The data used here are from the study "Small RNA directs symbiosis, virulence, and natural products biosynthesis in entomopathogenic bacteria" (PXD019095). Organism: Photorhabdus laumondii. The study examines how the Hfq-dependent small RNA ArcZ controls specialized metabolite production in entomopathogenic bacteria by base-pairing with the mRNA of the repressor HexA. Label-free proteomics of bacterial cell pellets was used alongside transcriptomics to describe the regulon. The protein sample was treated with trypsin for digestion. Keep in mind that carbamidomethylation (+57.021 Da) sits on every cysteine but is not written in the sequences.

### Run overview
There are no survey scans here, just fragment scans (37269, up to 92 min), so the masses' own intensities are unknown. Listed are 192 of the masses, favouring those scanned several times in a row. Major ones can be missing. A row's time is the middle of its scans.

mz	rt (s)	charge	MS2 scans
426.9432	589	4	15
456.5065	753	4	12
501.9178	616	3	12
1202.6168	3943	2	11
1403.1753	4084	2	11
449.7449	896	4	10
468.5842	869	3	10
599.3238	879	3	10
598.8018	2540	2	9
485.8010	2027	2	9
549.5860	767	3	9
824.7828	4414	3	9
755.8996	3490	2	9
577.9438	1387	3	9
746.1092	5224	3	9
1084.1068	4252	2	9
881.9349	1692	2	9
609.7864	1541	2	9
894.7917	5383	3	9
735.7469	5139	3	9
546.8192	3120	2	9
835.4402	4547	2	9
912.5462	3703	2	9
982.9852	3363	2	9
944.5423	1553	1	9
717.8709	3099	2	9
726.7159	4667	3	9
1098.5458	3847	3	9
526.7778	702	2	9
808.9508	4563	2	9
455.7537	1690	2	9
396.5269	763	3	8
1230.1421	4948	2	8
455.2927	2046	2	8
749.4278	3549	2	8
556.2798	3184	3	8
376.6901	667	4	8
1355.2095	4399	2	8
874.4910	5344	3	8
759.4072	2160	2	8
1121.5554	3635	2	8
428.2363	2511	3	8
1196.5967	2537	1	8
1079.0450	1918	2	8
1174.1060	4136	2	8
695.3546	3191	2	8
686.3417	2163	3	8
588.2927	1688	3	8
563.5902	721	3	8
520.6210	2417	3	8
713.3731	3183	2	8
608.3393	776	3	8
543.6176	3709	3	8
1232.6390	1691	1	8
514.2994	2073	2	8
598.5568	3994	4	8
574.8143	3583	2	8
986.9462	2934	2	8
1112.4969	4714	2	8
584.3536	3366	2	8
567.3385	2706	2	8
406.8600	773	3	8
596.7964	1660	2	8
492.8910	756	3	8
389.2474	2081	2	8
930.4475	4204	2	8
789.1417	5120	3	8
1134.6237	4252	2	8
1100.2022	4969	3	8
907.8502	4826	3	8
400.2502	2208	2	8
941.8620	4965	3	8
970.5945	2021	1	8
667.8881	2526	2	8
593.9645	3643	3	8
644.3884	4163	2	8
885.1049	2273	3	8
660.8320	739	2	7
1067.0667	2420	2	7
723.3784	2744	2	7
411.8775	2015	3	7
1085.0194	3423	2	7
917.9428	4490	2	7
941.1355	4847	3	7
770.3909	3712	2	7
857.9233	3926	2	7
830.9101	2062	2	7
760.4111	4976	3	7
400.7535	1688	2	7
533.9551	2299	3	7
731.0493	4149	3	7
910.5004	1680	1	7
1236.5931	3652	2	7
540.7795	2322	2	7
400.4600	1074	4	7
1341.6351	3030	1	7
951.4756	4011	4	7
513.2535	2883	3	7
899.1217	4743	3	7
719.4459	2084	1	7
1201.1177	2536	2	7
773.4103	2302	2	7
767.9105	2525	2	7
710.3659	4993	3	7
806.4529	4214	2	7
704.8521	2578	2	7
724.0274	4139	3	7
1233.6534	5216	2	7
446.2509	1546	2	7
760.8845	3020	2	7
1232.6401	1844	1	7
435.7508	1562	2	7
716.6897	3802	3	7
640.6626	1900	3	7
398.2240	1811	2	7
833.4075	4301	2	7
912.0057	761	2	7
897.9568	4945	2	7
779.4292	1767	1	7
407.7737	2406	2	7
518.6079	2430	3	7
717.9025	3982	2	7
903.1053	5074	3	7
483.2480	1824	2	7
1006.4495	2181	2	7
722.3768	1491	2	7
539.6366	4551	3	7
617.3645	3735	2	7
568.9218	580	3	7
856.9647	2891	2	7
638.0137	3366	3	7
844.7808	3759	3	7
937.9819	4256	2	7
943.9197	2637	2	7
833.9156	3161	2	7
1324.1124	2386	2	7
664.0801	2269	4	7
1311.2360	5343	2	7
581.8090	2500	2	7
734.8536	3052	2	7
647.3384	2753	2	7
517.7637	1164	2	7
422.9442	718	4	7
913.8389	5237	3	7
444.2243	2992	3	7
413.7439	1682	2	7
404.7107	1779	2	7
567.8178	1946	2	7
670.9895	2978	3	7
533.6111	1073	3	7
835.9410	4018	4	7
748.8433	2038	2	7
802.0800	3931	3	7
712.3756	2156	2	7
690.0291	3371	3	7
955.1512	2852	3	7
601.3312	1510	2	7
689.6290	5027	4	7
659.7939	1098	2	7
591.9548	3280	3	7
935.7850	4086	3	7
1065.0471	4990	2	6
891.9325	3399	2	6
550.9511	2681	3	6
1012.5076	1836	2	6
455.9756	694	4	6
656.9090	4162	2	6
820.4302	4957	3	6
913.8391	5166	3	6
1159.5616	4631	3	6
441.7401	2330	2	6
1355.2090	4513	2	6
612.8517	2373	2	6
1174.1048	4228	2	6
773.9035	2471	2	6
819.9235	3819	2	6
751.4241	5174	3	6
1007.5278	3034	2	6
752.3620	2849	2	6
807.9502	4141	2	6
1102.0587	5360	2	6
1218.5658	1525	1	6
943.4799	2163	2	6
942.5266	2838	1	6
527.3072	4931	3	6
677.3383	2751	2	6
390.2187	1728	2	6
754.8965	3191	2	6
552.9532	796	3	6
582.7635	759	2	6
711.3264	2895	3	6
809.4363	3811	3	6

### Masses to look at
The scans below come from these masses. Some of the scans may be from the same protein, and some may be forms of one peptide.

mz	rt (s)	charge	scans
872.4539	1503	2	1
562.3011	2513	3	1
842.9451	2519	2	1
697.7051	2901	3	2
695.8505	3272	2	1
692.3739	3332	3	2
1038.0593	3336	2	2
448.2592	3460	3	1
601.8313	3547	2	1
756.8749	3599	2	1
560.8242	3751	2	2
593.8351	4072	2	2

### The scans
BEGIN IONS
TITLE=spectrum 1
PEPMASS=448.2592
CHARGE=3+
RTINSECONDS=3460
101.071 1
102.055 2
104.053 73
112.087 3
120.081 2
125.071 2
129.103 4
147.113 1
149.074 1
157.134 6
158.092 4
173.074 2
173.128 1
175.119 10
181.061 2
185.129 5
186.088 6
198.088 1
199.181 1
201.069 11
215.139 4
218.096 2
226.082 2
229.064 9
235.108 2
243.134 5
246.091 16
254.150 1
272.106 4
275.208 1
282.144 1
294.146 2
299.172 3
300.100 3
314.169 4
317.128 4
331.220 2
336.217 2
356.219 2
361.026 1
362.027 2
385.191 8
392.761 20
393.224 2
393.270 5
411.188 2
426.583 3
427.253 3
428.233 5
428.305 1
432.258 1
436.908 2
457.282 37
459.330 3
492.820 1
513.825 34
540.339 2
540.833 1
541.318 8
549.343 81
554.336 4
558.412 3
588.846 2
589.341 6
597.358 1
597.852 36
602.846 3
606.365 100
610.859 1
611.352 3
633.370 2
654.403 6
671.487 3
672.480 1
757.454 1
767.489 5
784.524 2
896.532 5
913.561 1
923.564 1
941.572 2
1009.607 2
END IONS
Plausible peptides:
  MNALELLLNRR, very strong
Assignments:
y1 175.119
y2 331.220
y5²⁺ 336.217
y6²⁺ 392.761
y7 913.561
y7²⁺ 457.282
y8²⁺ 513.825
y9²⁺ 549.343
y10²⁺ 606.365
b2 246.091
b3 317.128
y1-NH3 158.092
y3-H2O 427.253
y3-NH3 428.233
y4-NH3 541.318
y5-NH3 654.403
y6-NH3 767.489
y7-NH3 896.532
y8-NH3 1009.607
y9-H2O²⁺ 540.339
y9-NH3²⁺ 540.833
y10-H2O²⁺ 597.358
y10-NH3²⁺ 597.852
b2-NH3 229.064
b3-NH3 300.100
a2 218.096
int(AL-CO) 157.134
int(AL) 185.129
int(NA) 186.088
int(LE-CO) 215.139
int(LE) 243.134
int(NAL) 299.172
int(ALE) 314.169
int(LEL) 356.219
E immonium 102.055
M immonium 104.053
R-NH3 immonium 112.087

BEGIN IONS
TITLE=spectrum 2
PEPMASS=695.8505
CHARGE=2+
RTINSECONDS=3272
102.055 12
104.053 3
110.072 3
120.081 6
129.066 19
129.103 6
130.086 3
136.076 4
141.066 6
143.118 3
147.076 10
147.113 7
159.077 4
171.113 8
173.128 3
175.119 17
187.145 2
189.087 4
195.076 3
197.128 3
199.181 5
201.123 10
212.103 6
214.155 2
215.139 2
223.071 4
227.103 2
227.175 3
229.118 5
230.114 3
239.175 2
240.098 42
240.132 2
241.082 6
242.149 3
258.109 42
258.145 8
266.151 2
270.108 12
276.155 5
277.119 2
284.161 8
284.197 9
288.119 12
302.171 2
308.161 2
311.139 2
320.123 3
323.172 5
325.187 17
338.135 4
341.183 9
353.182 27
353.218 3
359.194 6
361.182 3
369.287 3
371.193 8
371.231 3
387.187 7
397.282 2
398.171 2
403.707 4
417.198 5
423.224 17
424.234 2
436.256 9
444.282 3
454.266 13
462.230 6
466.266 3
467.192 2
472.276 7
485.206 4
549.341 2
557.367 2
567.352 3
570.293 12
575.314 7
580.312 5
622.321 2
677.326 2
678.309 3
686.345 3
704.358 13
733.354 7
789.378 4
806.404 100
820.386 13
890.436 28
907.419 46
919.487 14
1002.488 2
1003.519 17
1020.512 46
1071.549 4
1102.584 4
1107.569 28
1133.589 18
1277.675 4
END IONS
Plausible peptides:
  EQILSSYFFEK, very strong
Assignments:
y1 147.113
y2 276.155
y3 423.224
y4 570.293
y5 733.354
y6 820.386
y7 907.419
y8 1020.512
y9 1133.589
b2 258.109
b3 371.193
y1-H2O 129.103
y1-NH3 130.086
y2-H2O 258.145
y8-H2O 1002.488
y10-H2O²⁺ 622.321
b2-H2O 240.098
b2-NH3 241.082
b3-H2O 353.182
b4-H2O 466.266
a1 102.055
a2 230.114
int(SSY-H2O) 320.123
int(SSY) 338.135
int(SYF) 398.171
int(SSYF) 485.206
F immonium 120.081
Y immonium 136.076
y3 isotope 424.234
Likely co-fragmented peptide: GTEVLWEITADR [z=2] - b2 159.077, y1 175.119, b3 288.119, y3 361.182, b4 387.187, y4 462.230, y5 575.314, b6 686.345, y6 704.358, y7 890.436, y8 1003.519, y9 1102.584

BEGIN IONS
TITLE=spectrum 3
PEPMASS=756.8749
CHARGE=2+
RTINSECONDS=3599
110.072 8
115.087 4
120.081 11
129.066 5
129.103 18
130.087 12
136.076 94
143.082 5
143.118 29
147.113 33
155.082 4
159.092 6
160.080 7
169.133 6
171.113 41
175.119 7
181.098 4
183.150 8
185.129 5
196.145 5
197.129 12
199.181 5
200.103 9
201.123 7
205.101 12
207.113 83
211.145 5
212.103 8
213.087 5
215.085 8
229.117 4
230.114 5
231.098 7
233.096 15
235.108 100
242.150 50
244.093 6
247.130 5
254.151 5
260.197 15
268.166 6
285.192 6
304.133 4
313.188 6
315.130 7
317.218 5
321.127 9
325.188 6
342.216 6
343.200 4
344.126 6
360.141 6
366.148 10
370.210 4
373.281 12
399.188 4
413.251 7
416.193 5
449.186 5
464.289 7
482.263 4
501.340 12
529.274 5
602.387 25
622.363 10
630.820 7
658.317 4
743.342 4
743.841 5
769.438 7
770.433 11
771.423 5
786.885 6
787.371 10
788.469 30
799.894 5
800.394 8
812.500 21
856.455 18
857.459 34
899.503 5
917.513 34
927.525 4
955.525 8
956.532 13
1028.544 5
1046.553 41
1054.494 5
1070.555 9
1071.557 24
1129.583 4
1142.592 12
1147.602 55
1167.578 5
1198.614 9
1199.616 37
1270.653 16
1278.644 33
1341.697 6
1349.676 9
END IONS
Plausible peptides:
  YAMTEEWTQLIK, very strong
Assignments:
y1 147.113
y2 260.197
y3 373.281
y4 501.340
y5 602.387
y6 788.469
y7 917.513
y8 1046.553
y9 1147.602
y10 1278.644
y11 1349.676
b2 235.108
b3 366.148
y1-H2O 129.103
y1-NH3 130.087
y7-H2O 899.503
y8-H2O 1028.544
y9-H2O 1129.583
y10-H2O²⁺ 630.820
b4-H2O 449.186
a2 207.113
int(MT-CO) 205.101
int(TQ-H2O) 212.103
int(TE-H2O) 213.087
int(MT-H2O) 215.085
int(TQ) 230.114
int(TE) 231.098
int(MT) 233.096
int(AMT) 304.133
int(TQL-H2O) 325.188
int(TQL) 343.200
int(TEE) 360.141
int(WTQ) 416.193
int(WTQL) 529.274
Y immonium 136.076
W immonium 159.092
Likely co-fragmented peptide: GLAAGADVSFGTFGLK [z=2] - b2 171.113, b3 242.150, b4 313.188, y3 317.218, b5 370.210, y4 464.289, y6 622.363, y8 856.455, y9 955.525, y10 1070.555, y12 1198.614

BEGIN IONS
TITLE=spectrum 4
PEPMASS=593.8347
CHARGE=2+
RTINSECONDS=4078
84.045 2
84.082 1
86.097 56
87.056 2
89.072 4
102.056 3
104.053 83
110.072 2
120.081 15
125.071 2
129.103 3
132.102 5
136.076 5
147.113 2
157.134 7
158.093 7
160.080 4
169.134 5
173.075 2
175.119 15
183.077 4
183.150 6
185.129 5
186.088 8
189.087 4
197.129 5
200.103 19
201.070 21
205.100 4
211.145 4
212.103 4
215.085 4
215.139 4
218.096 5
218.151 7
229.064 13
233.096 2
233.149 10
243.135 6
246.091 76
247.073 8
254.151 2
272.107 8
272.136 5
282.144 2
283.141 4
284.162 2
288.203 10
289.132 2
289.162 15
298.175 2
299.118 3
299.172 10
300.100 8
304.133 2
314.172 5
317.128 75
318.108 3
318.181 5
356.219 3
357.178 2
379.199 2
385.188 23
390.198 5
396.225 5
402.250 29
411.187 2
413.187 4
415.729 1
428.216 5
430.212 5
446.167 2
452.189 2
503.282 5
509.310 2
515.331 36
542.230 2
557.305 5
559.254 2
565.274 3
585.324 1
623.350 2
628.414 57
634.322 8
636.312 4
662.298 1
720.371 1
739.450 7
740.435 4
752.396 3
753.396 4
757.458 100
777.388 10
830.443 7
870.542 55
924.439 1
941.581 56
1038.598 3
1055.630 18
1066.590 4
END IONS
Compared with scan 1, this peptide measures about 156.10 Da lighter. Recurring here: scan 1's b2, b3 and y1. Moved by the same mass: scan 1's y7 to 757.458 (y6 here).
Plausible peptides:
  MNALELLLNR, very strong
Assignments:
y1 175.119
y2 289.162
y3 402.250
y4 515.331
y5 628.414
y6 757.458
y7 870.542
y8 941.581
y9 1055.630
b2 246.091
b3 317.128
b4 430.212
b5 559.254
y1-NH3 158.093
y2-NH3 272.136
y6-H2O 739.450
y6-NH3 740.435
y9-NH3 1038.598
b2-NH3 229.064
b3-H2O 299.118
b3-NH3 300.100
b4-NH3 413.187
b5-NH3 542.230
a2 218.096
a3 289.132
p-NH3²⁺ 585.324
int(AL-CO) 157.134
int(AL) 185.129
int(NA) 186.088
int(LE-CO) 215.139
int(LE) 243.135
int(NAL) 299.172
int(ALE) 314.172
int(LEL) 356.219
int(NALE) 428.216
E-H2O immonium 84.045
L/I immonium 86.097
N immonium 87.056
E immonium 102.056
M immonium 104.053

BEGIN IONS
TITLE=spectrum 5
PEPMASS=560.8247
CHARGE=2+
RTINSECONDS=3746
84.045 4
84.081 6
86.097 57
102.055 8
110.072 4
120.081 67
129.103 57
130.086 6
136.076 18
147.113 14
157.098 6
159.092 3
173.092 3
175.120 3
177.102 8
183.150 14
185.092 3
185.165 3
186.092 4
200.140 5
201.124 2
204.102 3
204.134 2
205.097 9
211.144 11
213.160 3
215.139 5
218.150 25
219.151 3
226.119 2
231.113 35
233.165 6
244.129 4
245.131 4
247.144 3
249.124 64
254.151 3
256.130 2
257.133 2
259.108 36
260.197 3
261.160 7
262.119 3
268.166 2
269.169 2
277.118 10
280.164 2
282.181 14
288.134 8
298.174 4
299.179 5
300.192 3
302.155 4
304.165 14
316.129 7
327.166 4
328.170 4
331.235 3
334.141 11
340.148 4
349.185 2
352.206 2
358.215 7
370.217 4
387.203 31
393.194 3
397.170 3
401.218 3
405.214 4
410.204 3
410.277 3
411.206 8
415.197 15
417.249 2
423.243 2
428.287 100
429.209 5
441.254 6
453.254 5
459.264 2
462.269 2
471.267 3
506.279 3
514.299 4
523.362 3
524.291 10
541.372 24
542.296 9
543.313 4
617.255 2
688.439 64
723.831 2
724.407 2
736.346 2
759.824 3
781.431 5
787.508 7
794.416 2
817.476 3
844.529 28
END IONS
Plausible peptides:
  EFGVFLPIAK, very strong
Assignments:
y1 147.113
y2 218.150
y3 331.235
y4 428.287
y5 541.372
y6 688.439
y7 787.508
y8 844.529
b2 277.118
b3 334.141
y1-H2O 129.103
y1-NH3 130.086
y2-H2O 200.140
y2-NH3 201.124
y4-H2O 410.277
b2-H2O 259.108
b3-H2O 316.129
b4-H2O 415.197
a1 102.055
a2 249.124
int(GV) 157.098
int(FG-CO) 177.102
int(LP-CO) 183.150
int(FG) 205.097
int(LP) 211.144
int(VF-CO) 219.151
int(FL-CO) 233.165
int(VF) 247.144
int(FL) 261.160
int(PIA) 282.181
int(FGV) 304.165
int(FLP) 358.215
int(GVFL) 417.249
E-H2O immonium 84.045
K-NH3 immonium 84.081
L/I immonium 86.097
F immonium 120.081

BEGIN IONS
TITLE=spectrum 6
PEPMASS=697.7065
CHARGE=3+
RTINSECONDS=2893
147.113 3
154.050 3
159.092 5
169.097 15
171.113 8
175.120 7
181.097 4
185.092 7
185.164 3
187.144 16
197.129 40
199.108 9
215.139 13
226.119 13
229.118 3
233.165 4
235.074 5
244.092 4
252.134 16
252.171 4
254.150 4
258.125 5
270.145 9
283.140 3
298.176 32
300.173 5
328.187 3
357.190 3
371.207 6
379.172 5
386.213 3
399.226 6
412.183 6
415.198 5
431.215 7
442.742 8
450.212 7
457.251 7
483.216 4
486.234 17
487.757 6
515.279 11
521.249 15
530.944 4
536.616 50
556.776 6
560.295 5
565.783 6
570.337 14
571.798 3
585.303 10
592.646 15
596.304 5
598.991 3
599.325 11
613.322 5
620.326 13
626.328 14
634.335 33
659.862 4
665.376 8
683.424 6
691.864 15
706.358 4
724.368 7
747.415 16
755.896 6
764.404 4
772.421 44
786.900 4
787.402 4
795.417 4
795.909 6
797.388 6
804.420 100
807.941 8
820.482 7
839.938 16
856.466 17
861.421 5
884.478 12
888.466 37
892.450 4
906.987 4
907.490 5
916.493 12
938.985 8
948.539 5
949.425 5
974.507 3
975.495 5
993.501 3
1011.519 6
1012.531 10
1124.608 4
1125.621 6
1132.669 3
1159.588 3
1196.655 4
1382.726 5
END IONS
Plausible peptides:
  LTTPAPQGEALQHILAAGM(ox)R, very strong
Assignments:
y1 175.120
y3 379.172
y4 450.212
y5 521.249
y6 634.335
y7 747.415
y8 884.478
y8²⁺ 442.742
y9 1012.531
y10 1125.621
y11 1196.655
y13 1382.726
y13²⁺ 691.864
y14²⁺ 755.896
y15²⁺ 804.420
y16²⁺ 839.938
y17²⁺ 888.466
y17³⁺ 592.646
y18²⁺ 938.985
y18³⁺ 626.328
b2 215.139
y4-CH4SO 386.213
y5-CH4SO 457.251
y6-CH4SO 570.337
y7-CH4SO 683.424
y8-CH4SO 820.482
y9-CH4SO 948.539
y11-CH4SO 1132.669
y13-CH4SO²⁺ 659.862
y15-CH4SO²⁺ 772.421
y15-H2O²⁺ 795.417
y15-NH3²⁺ 795.909
y16-CH4SO²⁺ 807.941
y17-CH4SO²⁺ 856.466
y18-CH4SO²⁺ 906.987
b2-H2O 197.129
b3-H2O 298.176
a2 187.144
int(PA) 169.097
int(TP-CO) 171.113
int(TP-H2O) 181.097
int(TP) 199.108
int(PQ) 226.119
int(TPA-H2O) 252.134
int(TPA) 270.145
int(PQG) 283.140
int(PQGE) 412.183
int(PQGEA) 483.216
int(PQGEAL) 596.304
y18-CH4SO²⁺ isotope 907.490

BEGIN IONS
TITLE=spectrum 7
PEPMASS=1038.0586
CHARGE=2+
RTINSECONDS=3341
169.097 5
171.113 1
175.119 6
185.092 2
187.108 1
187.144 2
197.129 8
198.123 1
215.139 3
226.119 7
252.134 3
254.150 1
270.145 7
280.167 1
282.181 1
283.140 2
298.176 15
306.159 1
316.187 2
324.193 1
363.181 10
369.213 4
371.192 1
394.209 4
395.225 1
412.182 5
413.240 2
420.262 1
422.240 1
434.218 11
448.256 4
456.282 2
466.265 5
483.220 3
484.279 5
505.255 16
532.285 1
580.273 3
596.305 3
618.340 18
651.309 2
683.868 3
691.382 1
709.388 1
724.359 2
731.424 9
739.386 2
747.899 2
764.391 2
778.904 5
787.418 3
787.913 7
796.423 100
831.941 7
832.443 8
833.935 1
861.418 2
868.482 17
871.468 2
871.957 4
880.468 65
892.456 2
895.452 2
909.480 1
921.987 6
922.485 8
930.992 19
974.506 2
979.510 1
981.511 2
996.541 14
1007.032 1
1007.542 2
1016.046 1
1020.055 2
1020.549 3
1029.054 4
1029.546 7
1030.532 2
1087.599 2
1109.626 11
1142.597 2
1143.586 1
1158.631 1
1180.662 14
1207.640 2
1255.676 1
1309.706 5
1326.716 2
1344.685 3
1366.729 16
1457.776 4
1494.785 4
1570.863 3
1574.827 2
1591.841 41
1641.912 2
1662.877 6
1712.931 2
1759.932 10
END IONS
Against scan 6, the neutral mass is about 16.00 Da lighter. Recurring here: scan 6's b2 and y1. Moved by the same mass: that scan's y3 to 363.181, y4 to 434.218, y5 to 505.255, y6 to 618.340, y7 to 731.424.
Plausible peptides:
  LTTPAPQGEALQHILAAGMR, very strong
Assignments:
y1 175.119
y2 306.159
y3 363.181
y4 434.218
y5 505.255
y6 618.340
y7 731.424
y8 868.482
y9 996.541
y10 1109.626
y11 1180.662
y12 1309.706
y13 1366.729
y13²⁺ 683.868
y14 1494.785
y14²⁺ 747.899
y15 1591.841
y15²⁺ 796.423
y16 1662.877
y16²⁺ 831.941
y17 1759.932
y17²⁺ 880.468
y18²⁺ 930.992
y19²⁺ 981.511
b2 215.139
b3 316.187
b4 413.240
b5 484.279
b7 709.388
b9 895.452
b12 1207.640
b13 1344.685
b14 1457.776
b15 1570.863
b17 1712.931
y9-NH3 979.510
y14-NH3²⁺ 739.386
y15-H2O²⁺ 787.418
y15-NH3²⁺ 787.913
y17-H2O²⁺ 871.468
y17-NH3²⁺ 871.957
y18-H2O²⁺ 921.987
y18-NH3²⁺ 922.485
b2-H2O 197.129
b3-H2O 298.176
b4-H2O 395.225
b5-H2O 466.265
b7-H2O 691.382
a2 187.144
a5 456.282
p-H2O²⁺ 1029.054
p-NH3²⁺ 1029.546
int(PA) 169.097
int(PQ-CO) 198.123
int(PQ) 226.119
int(TPA-H2O) 252.134
int(TPA) 270.145
int(PQG) 283.140
int(TTPA) 371.192
int(PAPQ) 394.209
int(PQGE) 412.182
int(PQGEA) 483.220
int(PAPQGE) 580.273
int(PQGEAL) 596.305
y16²⁺ isotope 832.443

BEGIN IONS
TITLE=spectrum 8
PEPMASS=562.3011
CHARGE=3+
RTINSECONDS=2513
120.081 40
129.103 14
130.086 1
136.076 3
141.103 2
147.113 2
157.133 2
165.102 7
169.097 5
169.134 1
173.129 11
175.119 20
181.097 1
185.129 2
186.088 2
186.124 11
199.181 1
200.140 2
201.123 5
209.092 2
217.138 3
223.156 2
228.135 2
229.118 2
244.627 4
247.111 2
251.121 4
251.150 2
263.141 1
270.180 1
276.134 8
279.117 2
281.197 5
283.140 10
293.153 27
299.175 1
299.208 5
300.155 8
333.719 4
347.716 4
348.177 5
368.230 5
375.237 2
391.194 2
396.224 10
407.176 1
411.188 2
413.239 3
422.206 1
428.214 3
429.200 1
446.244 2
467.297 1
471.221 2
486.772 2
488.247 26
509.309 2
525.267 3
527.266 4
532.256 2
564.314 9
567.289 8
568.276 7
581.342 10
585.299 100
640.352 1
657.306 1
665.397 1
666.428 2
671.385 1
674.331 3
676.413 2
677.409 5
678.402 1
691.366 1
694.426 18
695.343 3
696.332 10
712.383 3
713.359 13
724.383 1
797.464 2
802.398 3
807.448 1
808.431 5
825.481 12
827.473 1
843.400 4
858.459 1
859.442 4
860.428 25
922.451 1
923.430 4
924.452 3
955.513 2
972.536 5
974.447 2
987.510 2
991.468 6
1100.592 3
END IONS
Plausible peptides:
  GKLPANIMFQPPTDR, very strong
Assignments:
y1 175.119
y3 391.194
y4 488.247
y4²⁺ 244.627
y5 585.299
y5²⁺ 293.153
y6 713.359
y7 860.428
y8 991.468
b2 186.124
b3 299.208
b5 467.297
b6 581.342
b7 694.426
b7²⁺ 347.716
b8²⁺ 413.239
b9 972.536
b9²⁺ 486.772
b10 1100.592
y4-NH3 471.221
y5-H2O 567.289
y5-NH3 568.276
y6-H2O 695.343
y6-NH3 696.332
y6-H2O²⁺ 348.177
y7-NH3 843.400
y7-NH3²⁺ 422.206
y8-NH3 974.447
b2-NH3 169.097
b3-H2O 281.197
b3-H2O²⁺ 141.103
b6-NH3 564.314
b7-H2O 676.413
b8-H2O 807.448
b9-NH3 955.513
a7 666.428
int(AN) 186.088
int(NI-CO) 200.140
int(NI) 228.135
int(MF-CO) 251.121
int(FQ) 276.134
int(MF) 279.117
int(PAN) 283.140
int(ANI) 299.175
int(LPAN) 396.224
int(MFQ) 407.176
int(PPTD) 411.188
int(PANIM) 527.266
int(PANIMF) 674.331
F immonium 120.081

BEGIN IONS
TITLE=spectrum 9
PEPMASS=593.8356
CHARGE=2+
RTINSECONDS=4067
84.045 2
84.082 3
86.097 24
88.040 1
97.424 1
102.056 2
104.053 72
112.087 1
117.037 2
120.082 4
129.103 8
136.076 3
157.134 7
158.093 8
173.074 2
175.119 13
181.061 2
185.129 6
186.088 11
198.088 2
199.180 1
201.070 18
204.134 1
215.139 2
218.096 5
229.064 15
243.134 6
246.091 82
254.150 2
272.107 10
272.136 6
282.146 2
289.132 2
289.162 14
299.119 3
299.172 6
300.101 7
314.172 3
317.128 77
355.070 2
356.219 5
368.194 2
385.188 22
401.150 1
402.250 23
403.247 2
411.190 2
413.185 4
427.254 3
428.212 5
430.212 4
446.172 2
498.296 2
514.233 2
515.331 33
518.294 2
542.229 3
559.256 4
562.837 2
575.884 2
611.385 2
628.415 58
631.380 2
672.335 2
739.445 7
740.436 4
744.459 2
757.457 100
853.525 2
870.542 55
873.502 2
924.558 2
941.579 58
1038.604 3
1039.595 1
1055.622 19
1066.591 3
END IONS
The same precursor as scan 4 and at about the same time. Shared peaks include that scan's y2, y3, y4, y5, y6, y7, y8 and y9.
Plausible peptides:
  MNALELLLNR, very strong
Assignments:
y1 175.119
y2 289.162
y3 402.250
y4 515.331
y5 628.415
y6 757.457
y7 870.542
y8 941.579
y9 1055.622
b2 246.091
b3 317.128
b4 430.212
b5 559.256
b6 672.335
y1-NH3 158.093
y2-NH3 272.136
y5-NH3 611.385
y6-H2O 739.445
y6-NH3 740.436
y8-NH3 924.558
y9-NH3 1038.604
b2-NH3 229.064
b3-H2O 299.119
b3-NH3 300.101
b4-NH3 413.185
b5-NH3 542.229
a2 218.096
a3 289.132
int(AL-CO) 157.134
int(AL) 185.129
int(NA) 186.088
int(LE-CO) 215.139
int(LE) 243.134
int(NAL) 299.172
int(ALE) 314.172
int(LEL) 356.219
int(ALEL) 427.254
int(NALE) 428.212
E-H2O immonium 84.045
L/I immonium 86.097
E immonium 102.056
M immonium 104.053
R-NH3 immonium 112.087
y3 isotope 403.247
y9-NH3 isotope 1039.595

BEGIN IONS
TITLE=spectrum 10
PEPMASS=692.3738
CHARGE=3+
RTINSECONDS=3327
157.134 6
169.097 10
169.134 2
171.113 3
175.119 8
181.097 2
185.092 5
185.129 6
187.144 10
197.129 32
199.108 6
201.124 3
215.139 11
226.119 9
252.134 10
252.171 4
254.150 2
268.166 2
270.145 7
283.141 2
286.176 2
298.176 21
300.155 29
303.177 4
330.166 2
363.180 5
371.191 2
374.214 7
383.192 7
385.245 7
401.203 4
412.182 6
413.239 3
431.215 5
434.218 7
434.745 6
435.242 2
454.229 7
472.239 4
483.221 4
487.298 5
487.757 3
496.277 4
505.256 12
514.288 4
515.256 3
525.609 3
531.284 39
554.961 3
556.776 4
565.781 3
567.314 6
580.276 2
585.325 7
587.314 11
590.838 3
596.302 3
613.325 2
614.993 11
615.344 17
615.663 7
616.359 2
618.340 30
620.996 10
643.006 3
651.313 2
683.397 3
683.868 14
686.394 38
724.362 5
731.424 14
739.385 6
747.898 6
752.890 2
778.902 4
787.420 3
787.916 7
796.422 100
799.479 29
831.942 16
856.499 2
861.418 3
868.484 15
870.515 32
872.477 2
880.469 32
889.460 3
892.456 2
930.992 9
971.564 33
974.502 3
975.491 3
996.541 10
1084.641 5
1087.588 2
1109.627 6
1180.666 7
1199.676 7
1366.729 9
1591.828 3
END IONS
The same neutral mass as scan 7, at another charge and at about the same time. The peaks in common include that scan's y13, y13²⁺, y14²⁺, y15, y15²⁺, y16²⁺, y17²⁺ and y18²⁺.
Plausible peptides:
  LTTPAPQGEALQHILAAGMR, very strong
Assignments:
y1 175.119
y3 363.180
y4 434.218
y5 505.256
y6 618.340
y7 731.424
y8 868.484
y8²⁺ 434.745
y9 996.541
y10 1109.627
y11 1180.666
y11²⁺ 590.838
y13 1366.729
y13²⁺ 683.868
y14²⁺ 747.898
y15 1591.828
y15²⁺ 796.422
y16²⁺ 831.942
y17²⁺ 880.469
y17³⁺ 587.314
y18²⁺ 930.992
y18³⁺ 620.996
b2 215.139
b4 413.239
y14-NH3²⁺ 739.385
y15-H2O²⁺ 787.420
y15-NH3²⁺ 787.916
b2-H2O 197.129
b3-H2O 298.176
a2 187.144
a4 385.245
int(PA) 169.097
int(TP-CO) 171.113
int(TP-H2O) 181.097
int(TP) 199.108
int(PQ) 226.119
int(TPA-H2O) 252.134
int(TPA) 270.145
int(PQG) 283.141
int(TTPA) 371.191
int(PQGE) 412.182
int(PQGEA) 483.221
int(PAPQGE) 580.276
int(PQGEAL) 596.302
y8²⁺ isotope 435.242
Likely co-fragmented peptide: LADLTAIAQIAQR [z=2] - b2 185.129, b3 300.155, y2 303.177, y3 374.214, y4 487.298, b5 514.288, b6 585.325, y6 686.394, y7 799.479, y8 870.515, y9 971.564, y10 1084.641, y11 1199.676

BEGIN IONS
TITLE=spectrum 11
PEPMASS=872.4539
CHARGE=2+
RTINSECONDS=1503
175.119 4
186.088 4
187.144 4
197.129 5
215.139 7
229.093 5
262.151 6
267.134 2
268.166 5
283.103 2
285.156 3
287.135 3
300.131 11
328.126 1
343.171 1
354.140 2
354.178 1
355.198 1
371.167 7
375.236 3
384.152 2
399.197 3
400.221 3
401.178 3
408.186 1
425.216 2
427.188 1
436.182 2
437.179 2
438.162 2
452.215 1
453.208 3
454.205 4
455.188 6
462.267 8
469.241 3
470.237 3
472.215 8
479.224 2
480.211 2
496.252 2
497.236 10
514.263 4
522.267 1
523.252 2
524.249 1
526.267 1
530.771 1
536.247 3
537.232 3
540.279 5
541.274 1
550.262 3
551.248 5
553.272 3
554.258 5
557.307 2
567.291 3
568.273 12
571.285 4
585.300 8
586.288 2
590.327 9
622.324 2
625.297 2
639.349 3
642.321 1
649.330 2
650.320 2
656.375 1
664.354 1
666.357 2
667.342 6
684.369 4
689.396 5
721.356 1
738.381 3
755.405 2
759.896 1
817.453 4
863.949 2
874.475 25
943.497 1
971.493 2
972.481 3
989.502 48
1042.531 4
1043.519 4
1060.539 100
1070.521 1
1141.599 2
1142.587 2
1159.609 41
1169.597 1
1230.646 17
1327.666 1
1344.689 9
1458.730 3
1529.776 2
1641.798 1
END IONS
Plausible peptides: no reliable match

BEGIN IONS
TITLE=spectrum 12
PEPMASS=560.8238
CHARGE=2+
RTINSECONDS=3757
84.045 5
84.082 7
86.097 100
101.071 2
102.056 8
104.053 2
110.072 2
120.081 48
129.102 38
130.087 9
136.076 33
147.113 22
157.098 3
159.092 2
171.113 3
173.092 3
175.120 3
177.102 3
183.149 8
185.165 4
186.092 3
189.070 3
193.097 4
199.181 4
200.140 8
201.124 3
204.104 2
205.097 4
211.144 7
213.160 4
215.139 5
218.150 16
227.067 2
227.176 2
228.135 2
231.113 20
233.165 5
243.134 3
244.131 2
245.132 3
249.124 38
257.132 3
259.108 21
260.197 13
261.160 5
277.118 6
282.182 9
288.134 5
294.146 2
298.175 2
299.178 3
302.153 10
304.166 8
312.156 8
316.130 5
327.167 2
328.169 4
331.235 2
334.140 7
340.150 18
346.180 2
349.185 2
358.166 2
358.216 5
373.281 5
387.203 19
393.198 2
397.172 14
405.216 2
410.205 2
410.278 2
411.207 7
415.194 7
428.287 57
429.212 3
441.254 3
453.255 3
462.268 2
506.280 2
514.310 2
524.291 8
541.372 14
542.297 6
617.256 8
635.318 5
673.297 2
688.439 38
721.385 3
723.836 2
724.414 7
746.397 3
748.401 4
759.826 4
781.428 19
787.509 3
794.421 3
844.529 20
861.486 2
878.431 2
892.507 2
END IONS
Same precursor as scan 5 and at about the same time. The peaks in common include scan 5's y1, y2, y3, y4, y5, y6, y7 and y8.
Plausible peptides:
  EFGVFLPIAK, very strong
Assignments:
y1 147.113
y2 218.150
y3 331.235
y4 428.287
y5 541.372
y6 688.439
y7 787.509
y8 844.529
b2 277.118
b3 334.140
y1-H2O 129.102
y1-NH3 130.087
y2-H2O 200.140
y2-NH3 201.124
y4-H2O 410.278
b2-H2O 259.108
b3-H2O 316.130
b4-H2O 415.194
a1 102.056
a2 249.124
int(GV) 157.098
int(FG-CO) 177.102
int(LP-CO) 183.149
int(FG) 205.097
int(LP) 211.144
int(FL-CO) 233.165
int(FL) 261.160
int(PIA) 282.182
int(FGV) 304.166
int(FLP) 358.216
E-H2O immonium 84.045
K-NH3 immonium 84.082
L/I immonium 86.097
F immonium 120.081

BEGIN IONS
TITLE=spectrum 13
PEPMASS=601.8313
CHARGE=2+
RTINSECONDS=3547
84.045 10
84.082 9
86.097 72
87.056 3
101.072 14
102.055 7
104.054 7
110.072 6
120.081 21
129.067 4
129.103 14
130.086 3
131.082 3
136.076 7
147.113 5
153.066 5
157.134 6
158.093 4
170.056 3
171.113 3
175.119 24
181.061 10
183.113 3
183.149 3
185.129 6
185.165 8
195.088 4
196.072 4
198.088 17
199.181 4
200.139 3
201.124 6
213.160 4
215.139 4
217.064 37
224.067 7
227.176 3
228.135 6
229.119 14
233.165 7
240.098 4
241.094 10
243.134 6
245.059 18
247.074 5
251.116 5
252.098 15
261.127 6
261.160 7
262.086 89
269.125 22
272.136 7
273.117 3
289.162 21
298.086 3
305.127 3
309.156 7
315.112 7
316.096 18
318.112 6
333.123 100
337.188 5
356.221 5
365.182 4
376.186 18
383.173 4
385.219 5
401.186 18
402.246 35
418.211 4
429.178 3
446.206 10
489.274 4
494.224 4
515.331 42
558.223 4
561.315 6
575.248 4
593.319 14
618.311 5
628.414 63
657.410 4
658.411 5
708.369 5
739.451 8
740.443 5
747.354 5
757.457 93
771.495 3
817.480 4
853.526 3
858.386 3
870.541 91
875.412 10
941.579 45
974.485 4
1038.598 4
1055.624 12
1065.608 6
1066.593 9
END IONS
Compared with scan 9, this peptide measures about 15.99 Da heavier. The peaks in common include that scan's y2, y3, y4, y5, y6, y7, y8 and y9. Moved by the same mass: scan 9's b2 to 262.086, b3 to 333.123, b4 to 446.206, b5 to 575.248.
Plausible peptides:
  M(ox)NALELLLNR, very strong
Assignments:
y1 175.119
y2 289.162
y3 402.246
y4 515.331
y5 628.414
y6 757.457
y7 870.541
y8 941.579
y9 1055.624
b2 262.086
b3 333.123
b4 446.206
b5 575.248
y1-NH3 158.093
y2-NH3 272.136
y3-NH3 385.219
y6-H2O 739.451
y9-NH3 1038.598
b2-CH4SO 198.088
b2-NH3 245.059
b3-CH4SO 269.125
b3-H2O 315.112
b3-NH3 316.096
b4-NH3 429.178
b5-NH3 558.223
a3 305.127
a4 418.211
p-NH3²⁺ 593.319
int(AL-CO) 157.134
int(AL) 185.129
int(LL-CO) 199.181
int(LN-CO) 200.139
int(LE-CO) 215.139
int(LL) 227.176
int(LN) 228.135
int(LE) 243.134
int(LEL) 356.221
E-H2O immonium 84.045
L/I immonium 86.097
N immonium 87.056
E immonium 102.055
M immonium 104.054
y6-H2O isotope 740.443

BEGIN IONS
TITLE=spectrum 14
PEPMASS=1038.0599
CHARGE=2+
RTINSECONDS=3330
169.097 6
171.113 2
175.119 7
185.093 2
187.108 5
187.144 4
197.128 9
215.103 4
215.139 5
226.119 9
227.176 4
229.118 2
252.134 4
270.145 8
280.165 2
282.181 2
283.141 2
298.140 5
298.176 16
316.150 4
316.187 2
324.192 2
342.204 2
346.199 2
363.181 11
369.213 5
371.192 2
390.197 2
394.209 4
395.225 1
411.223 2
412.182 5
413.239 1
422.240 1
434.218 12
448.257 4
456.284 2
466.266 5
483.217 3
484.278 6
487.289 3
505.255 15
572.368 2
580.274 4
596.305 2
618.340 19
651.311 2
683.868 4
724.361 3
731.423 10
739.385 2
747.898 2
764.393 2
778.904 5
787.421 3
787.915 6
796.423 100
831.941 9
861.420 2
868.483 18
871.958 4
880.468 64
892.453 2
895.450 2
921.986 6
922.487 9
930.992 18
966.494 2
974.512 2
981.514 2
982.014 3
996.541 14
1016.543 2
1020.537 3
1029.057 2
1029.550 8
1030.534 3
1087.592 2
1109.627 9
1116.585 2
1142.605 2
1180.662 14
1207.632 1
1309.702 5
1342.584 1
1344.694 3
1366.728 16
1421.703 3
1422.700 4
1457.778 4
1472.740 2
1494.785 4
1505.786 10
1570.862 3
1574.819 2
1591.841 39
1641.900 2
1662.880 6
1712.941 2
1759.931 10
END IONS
Same precursor as scan 7 and at about the same time. Recurring here: scan 7's y15, y15²⁺, y16, y16²⁺, y17, y17²⁺, y18²⁺ and y19²⁺.
Plausible peptides:
  LTTPAPQGEALQHILAAGMR, very strong
Assignments:
y1 175.119
y3 363.181
y4 434.218
y5 505.255
y6 618.340
y7 731.423
y8 868.483
y9 996.541
y10 1109.627
y11 1180.662
y12 1309.702
y13 1366.728
y13²⁺ 683.868
y14 1494.785
y14²⁺ 747.898
y15 1591.841
y15²⁺ 796.423
y16 1662.880
y16²⁺ 831.941
y17 1759.931
y17²⁺ 880.468
y18²⁺ 930.992
y19²⁺ 981.514
b2 215.139
b3 316.187
b4 413.239
b5 484.278
b9 895.450
b10 966.494
b12 1207.632
b13 1344.694
b14 1457.778
b15 1570.862
b16 1641.900
b17 1712.941
y14-NH3²⁺ 739.385
y15-NH3 1574.819
y15-H2O²⁺ 787.421
y15-NH3²⁺ 787.915
y17-NH3²⁺ 871.958
y18-H2O²⁺ 921.986
y18-NH3²⁺ 922.487
b2-H2O 197.128
b3-H2O 298.176
b4-H2O 395.225
b5-H2O 466.266
a2 187.144
a5 456.284
p-H2O²⁺ 1029.057
p-NH3²⁺ 1029.550
int(PA) 169.097
int(PQ) 226.119
int(IL) 227.176
int(TPA-H2O) 252.134
int(TPA) 270.145
int(PQG) 283.141
int(TTPA) 371.192
int(PAPQ) 394.209
int(PQGE) 412.182
int(PQGEA) 483.217
int(PAPQGE) 580.274
int(PQGEAL) 596.305
y19²⁺ isotope 982.014

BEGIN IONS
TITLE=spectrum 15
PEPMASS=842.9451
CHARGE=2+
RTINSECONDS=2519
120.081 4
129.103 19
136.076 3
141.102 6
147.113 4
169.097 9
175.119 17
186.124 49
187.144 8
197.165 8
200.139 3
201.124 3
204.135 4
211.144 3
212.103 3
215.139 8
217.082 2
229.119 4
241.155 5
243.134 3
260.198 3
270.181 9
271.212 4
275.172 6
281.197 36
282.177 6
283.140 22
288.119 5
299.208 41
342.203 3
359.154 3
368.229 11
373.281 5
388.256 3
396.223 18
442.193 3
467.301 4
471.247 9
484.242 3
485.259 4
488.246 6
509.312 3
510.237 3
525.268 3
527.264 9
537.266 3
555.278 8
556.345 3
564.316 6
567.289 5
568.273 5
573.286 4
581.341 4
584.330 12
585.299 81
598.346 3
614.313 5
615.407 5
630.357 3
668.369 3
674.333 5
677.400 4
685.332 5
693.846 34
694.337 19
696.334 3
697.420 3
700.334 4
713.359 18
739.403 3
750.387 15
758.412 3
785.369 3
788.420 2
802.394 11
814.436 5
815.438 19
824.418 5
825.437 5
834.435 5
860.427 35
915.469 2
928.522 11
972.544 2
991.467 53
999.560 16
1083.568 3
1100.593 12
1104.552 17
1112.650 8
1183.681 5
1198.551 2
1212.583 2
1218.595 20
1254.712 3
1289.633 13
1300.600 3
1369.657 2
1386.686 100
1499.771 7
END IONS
Same neutral mass as scan 8, in a different charge state and at about the same time. Shared peaks include scan 8's b9, b10, y1, y4, y5, y6, y7 and y8.
Plausible peptides:
  GKLPANIMFQPPTDR, very strong
Assignments:
y1 175.119
y4 488.246
y5 585.299
y6 713.359
y7 860.427
y8 991.467
y9 1104.552
y10 1218.595
y11 1289.633
y12 1386.686
y12²⁺ 693.846
y13 1499.771
y13²⁺ 750.387
y14²⁺ 814.436
b2 186.124
b3 299.208
b5 467.301
b6 581.341
b9 972.544
b10 1100.593
y5-H2O 567.289
y5-NH3 568.273
y6-NH3 696.334
y12-NH3 1369.657
y12-NH3²⁺ 685.332
b2-NH3 169.097
b3-H2O 281.197
b6-NH3 564.316
b7-NH3 677.400
b10-NH3 1083.568
a3 271.212
p-NH3²⁺ 834.435
int(LP) 211.144
int(TD) 217.082
int(LPA) 282.177
int(PAN) 283.140
int(LPAN) 396.223
int(PANIM) 527.264
int(PANIMF) 674.333
F immonium 120.081
y12²⁺ isotope 694.337

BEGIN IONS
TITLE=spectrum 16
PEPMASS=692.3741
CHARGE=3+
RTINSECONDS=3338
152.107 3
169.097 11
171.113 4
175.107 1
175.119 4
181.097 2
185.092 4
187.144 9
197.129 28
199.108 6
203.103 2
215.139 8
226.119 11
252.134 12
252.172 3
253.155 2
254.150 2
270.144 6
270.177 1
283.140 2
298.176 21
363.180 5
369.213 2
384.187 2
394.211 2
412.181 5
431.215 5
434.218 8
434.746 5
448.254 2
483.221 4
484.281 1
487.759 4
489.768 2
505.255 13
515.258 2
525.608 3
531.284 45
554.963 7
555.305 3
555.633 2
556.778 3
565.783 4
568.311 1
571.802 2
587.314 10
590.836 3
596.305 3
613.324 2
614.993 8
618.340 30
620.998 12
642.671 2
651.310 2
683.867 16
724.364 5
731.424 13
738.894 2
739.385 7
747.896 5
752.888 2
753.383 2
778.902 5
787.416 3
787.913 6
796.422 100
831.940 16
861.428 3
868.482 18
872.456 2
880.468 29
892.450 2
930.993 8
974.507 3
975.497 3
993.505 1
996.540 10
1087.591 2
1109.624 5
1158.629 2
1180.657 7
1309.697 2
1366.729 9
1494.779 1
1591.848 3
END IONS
The same precursor as scan 10 and at about the same time. The peaks in common include scan 10's y14²⁺, y15, y15²⁺, y16²⁺, y17²⁺, y17³⁺, y18²⁺ and y18³⁺.
Plausible peptides:
  LTTPAPQGEALQHILAAGMR, very strong
Assignments:
y1 175.119
y3 363.180
y4 434.218
y5 505.255
y6 618.340
y7 731.424
y8 868.482
y8²⁺ 434.746
y9 996.540
y10 1109.624
y11 1180.657
y11²⁺ 590.836
y12 1309.697
y13 1366.729
y13²⁺ 683.867
y14 1494.779
y14²⁺ 747.896
y15 1591.848
y15²⁺ 796.422
y16²⁺ 831.940
y17²⁺ 880.468
y17³⁺ 587.314
y18²⁺ 930.993
y18³⁺ 620.998
b2 215.139
b5 484.281
y14-H2O²⁺ 738.894
y14-NH3²⁺ 739.385
y15-H2O²⁺ 787.416
y15-NH3²⁺ 787.913
b2-H2O 197.129
b3-H2O 298.176
a2 187.144
int(PA) 169.097
int(TP-CO) 171.113
int(TT-CO) 175.107
int(TP-H2O) 181.097
int(TT-H2O) 185.092
int(TP) 199.108
int(TT) 203.103
int(PQ) 226.119
int(TPA-H2O) 252.134
int(TPA) 270.144
int(PQG) 283.140
int(PAPQ) 394.211
int(PQGE) 412.181
int(PQGEA) 483.221
int(PQGEAL) 596.305

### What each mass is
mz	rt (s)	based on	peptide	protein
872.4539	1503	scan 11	unknown	-
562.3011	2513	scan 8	GKLPANIMFQPPTDR	PAS domain-containing protein (A0A6L9JJU2)
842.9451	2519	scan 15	GKLPANIMFQPPTDR	PAS domain-containing protein (A0A6L9JJU2)
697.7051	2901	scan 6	LTTPAPQGEALQHILAAGM(ox)R	Putative NAD(P)H nitroreductase (A0A6L9JFI4)
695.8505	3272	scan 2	EQILSSYFFEK	PAS domain-containing protein (A0A6L9JJU2)
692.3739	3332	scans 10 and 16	LTTPAPQGEALQHILAAGMR	Putative NAD(P)H nitroreductase (A0A6L9JFI4)
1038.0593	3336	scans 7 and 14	LTTPAPQGEALQHILAAGMR	Putative NAD(P)H nitroreductase (A0A6L9JFI4)
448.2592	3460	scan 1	MNALELLLNRR	Putative NAD(P)H nitroreductase (A0A6L9JFI4)
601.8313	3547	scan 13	M(ox)NALELLLNR	Putative NAD(P)H nitroreductase (A0A6L9JFI4)
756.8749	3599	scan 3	YAMTEEWTQLIK	LLM class flavin-dependent oxidoreductase (A0A6L9JJQ5)
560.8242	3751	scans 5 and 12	EFGVFLPIAK	LLM class flavin-dependent oxidoreductase (A0A6L9JJQ5)
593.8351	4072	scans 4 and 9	MNALELLLNR	Putative NAD(P)H nitroreductase (A0A6L9JFI4)

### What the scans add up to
- Scans 1, 4, 6, 7, 9, 10, 13, 14 and 16: 3 peptides of Putative NAD(P)H nitroreductase (GPY51_02340, A0A6L9JFI4). These scans cover residues 1-11 and 16-35 of its 183 residues.
- Scans 2, 8 and 15: 2 peptides of PAS domain-containing protein (GPY51_04655, A0A6L9JJU2). These scans cover residues 94-104 and 135-149 of its 226 residues.
- Scans 3, 5 and 12: 2 peptides of LLM class flavin-dependent oxidoreductase (GPY51_11340, A0A6L9JJQ5). These scans cover residues 5-14 and 144-155 of its 354 residues.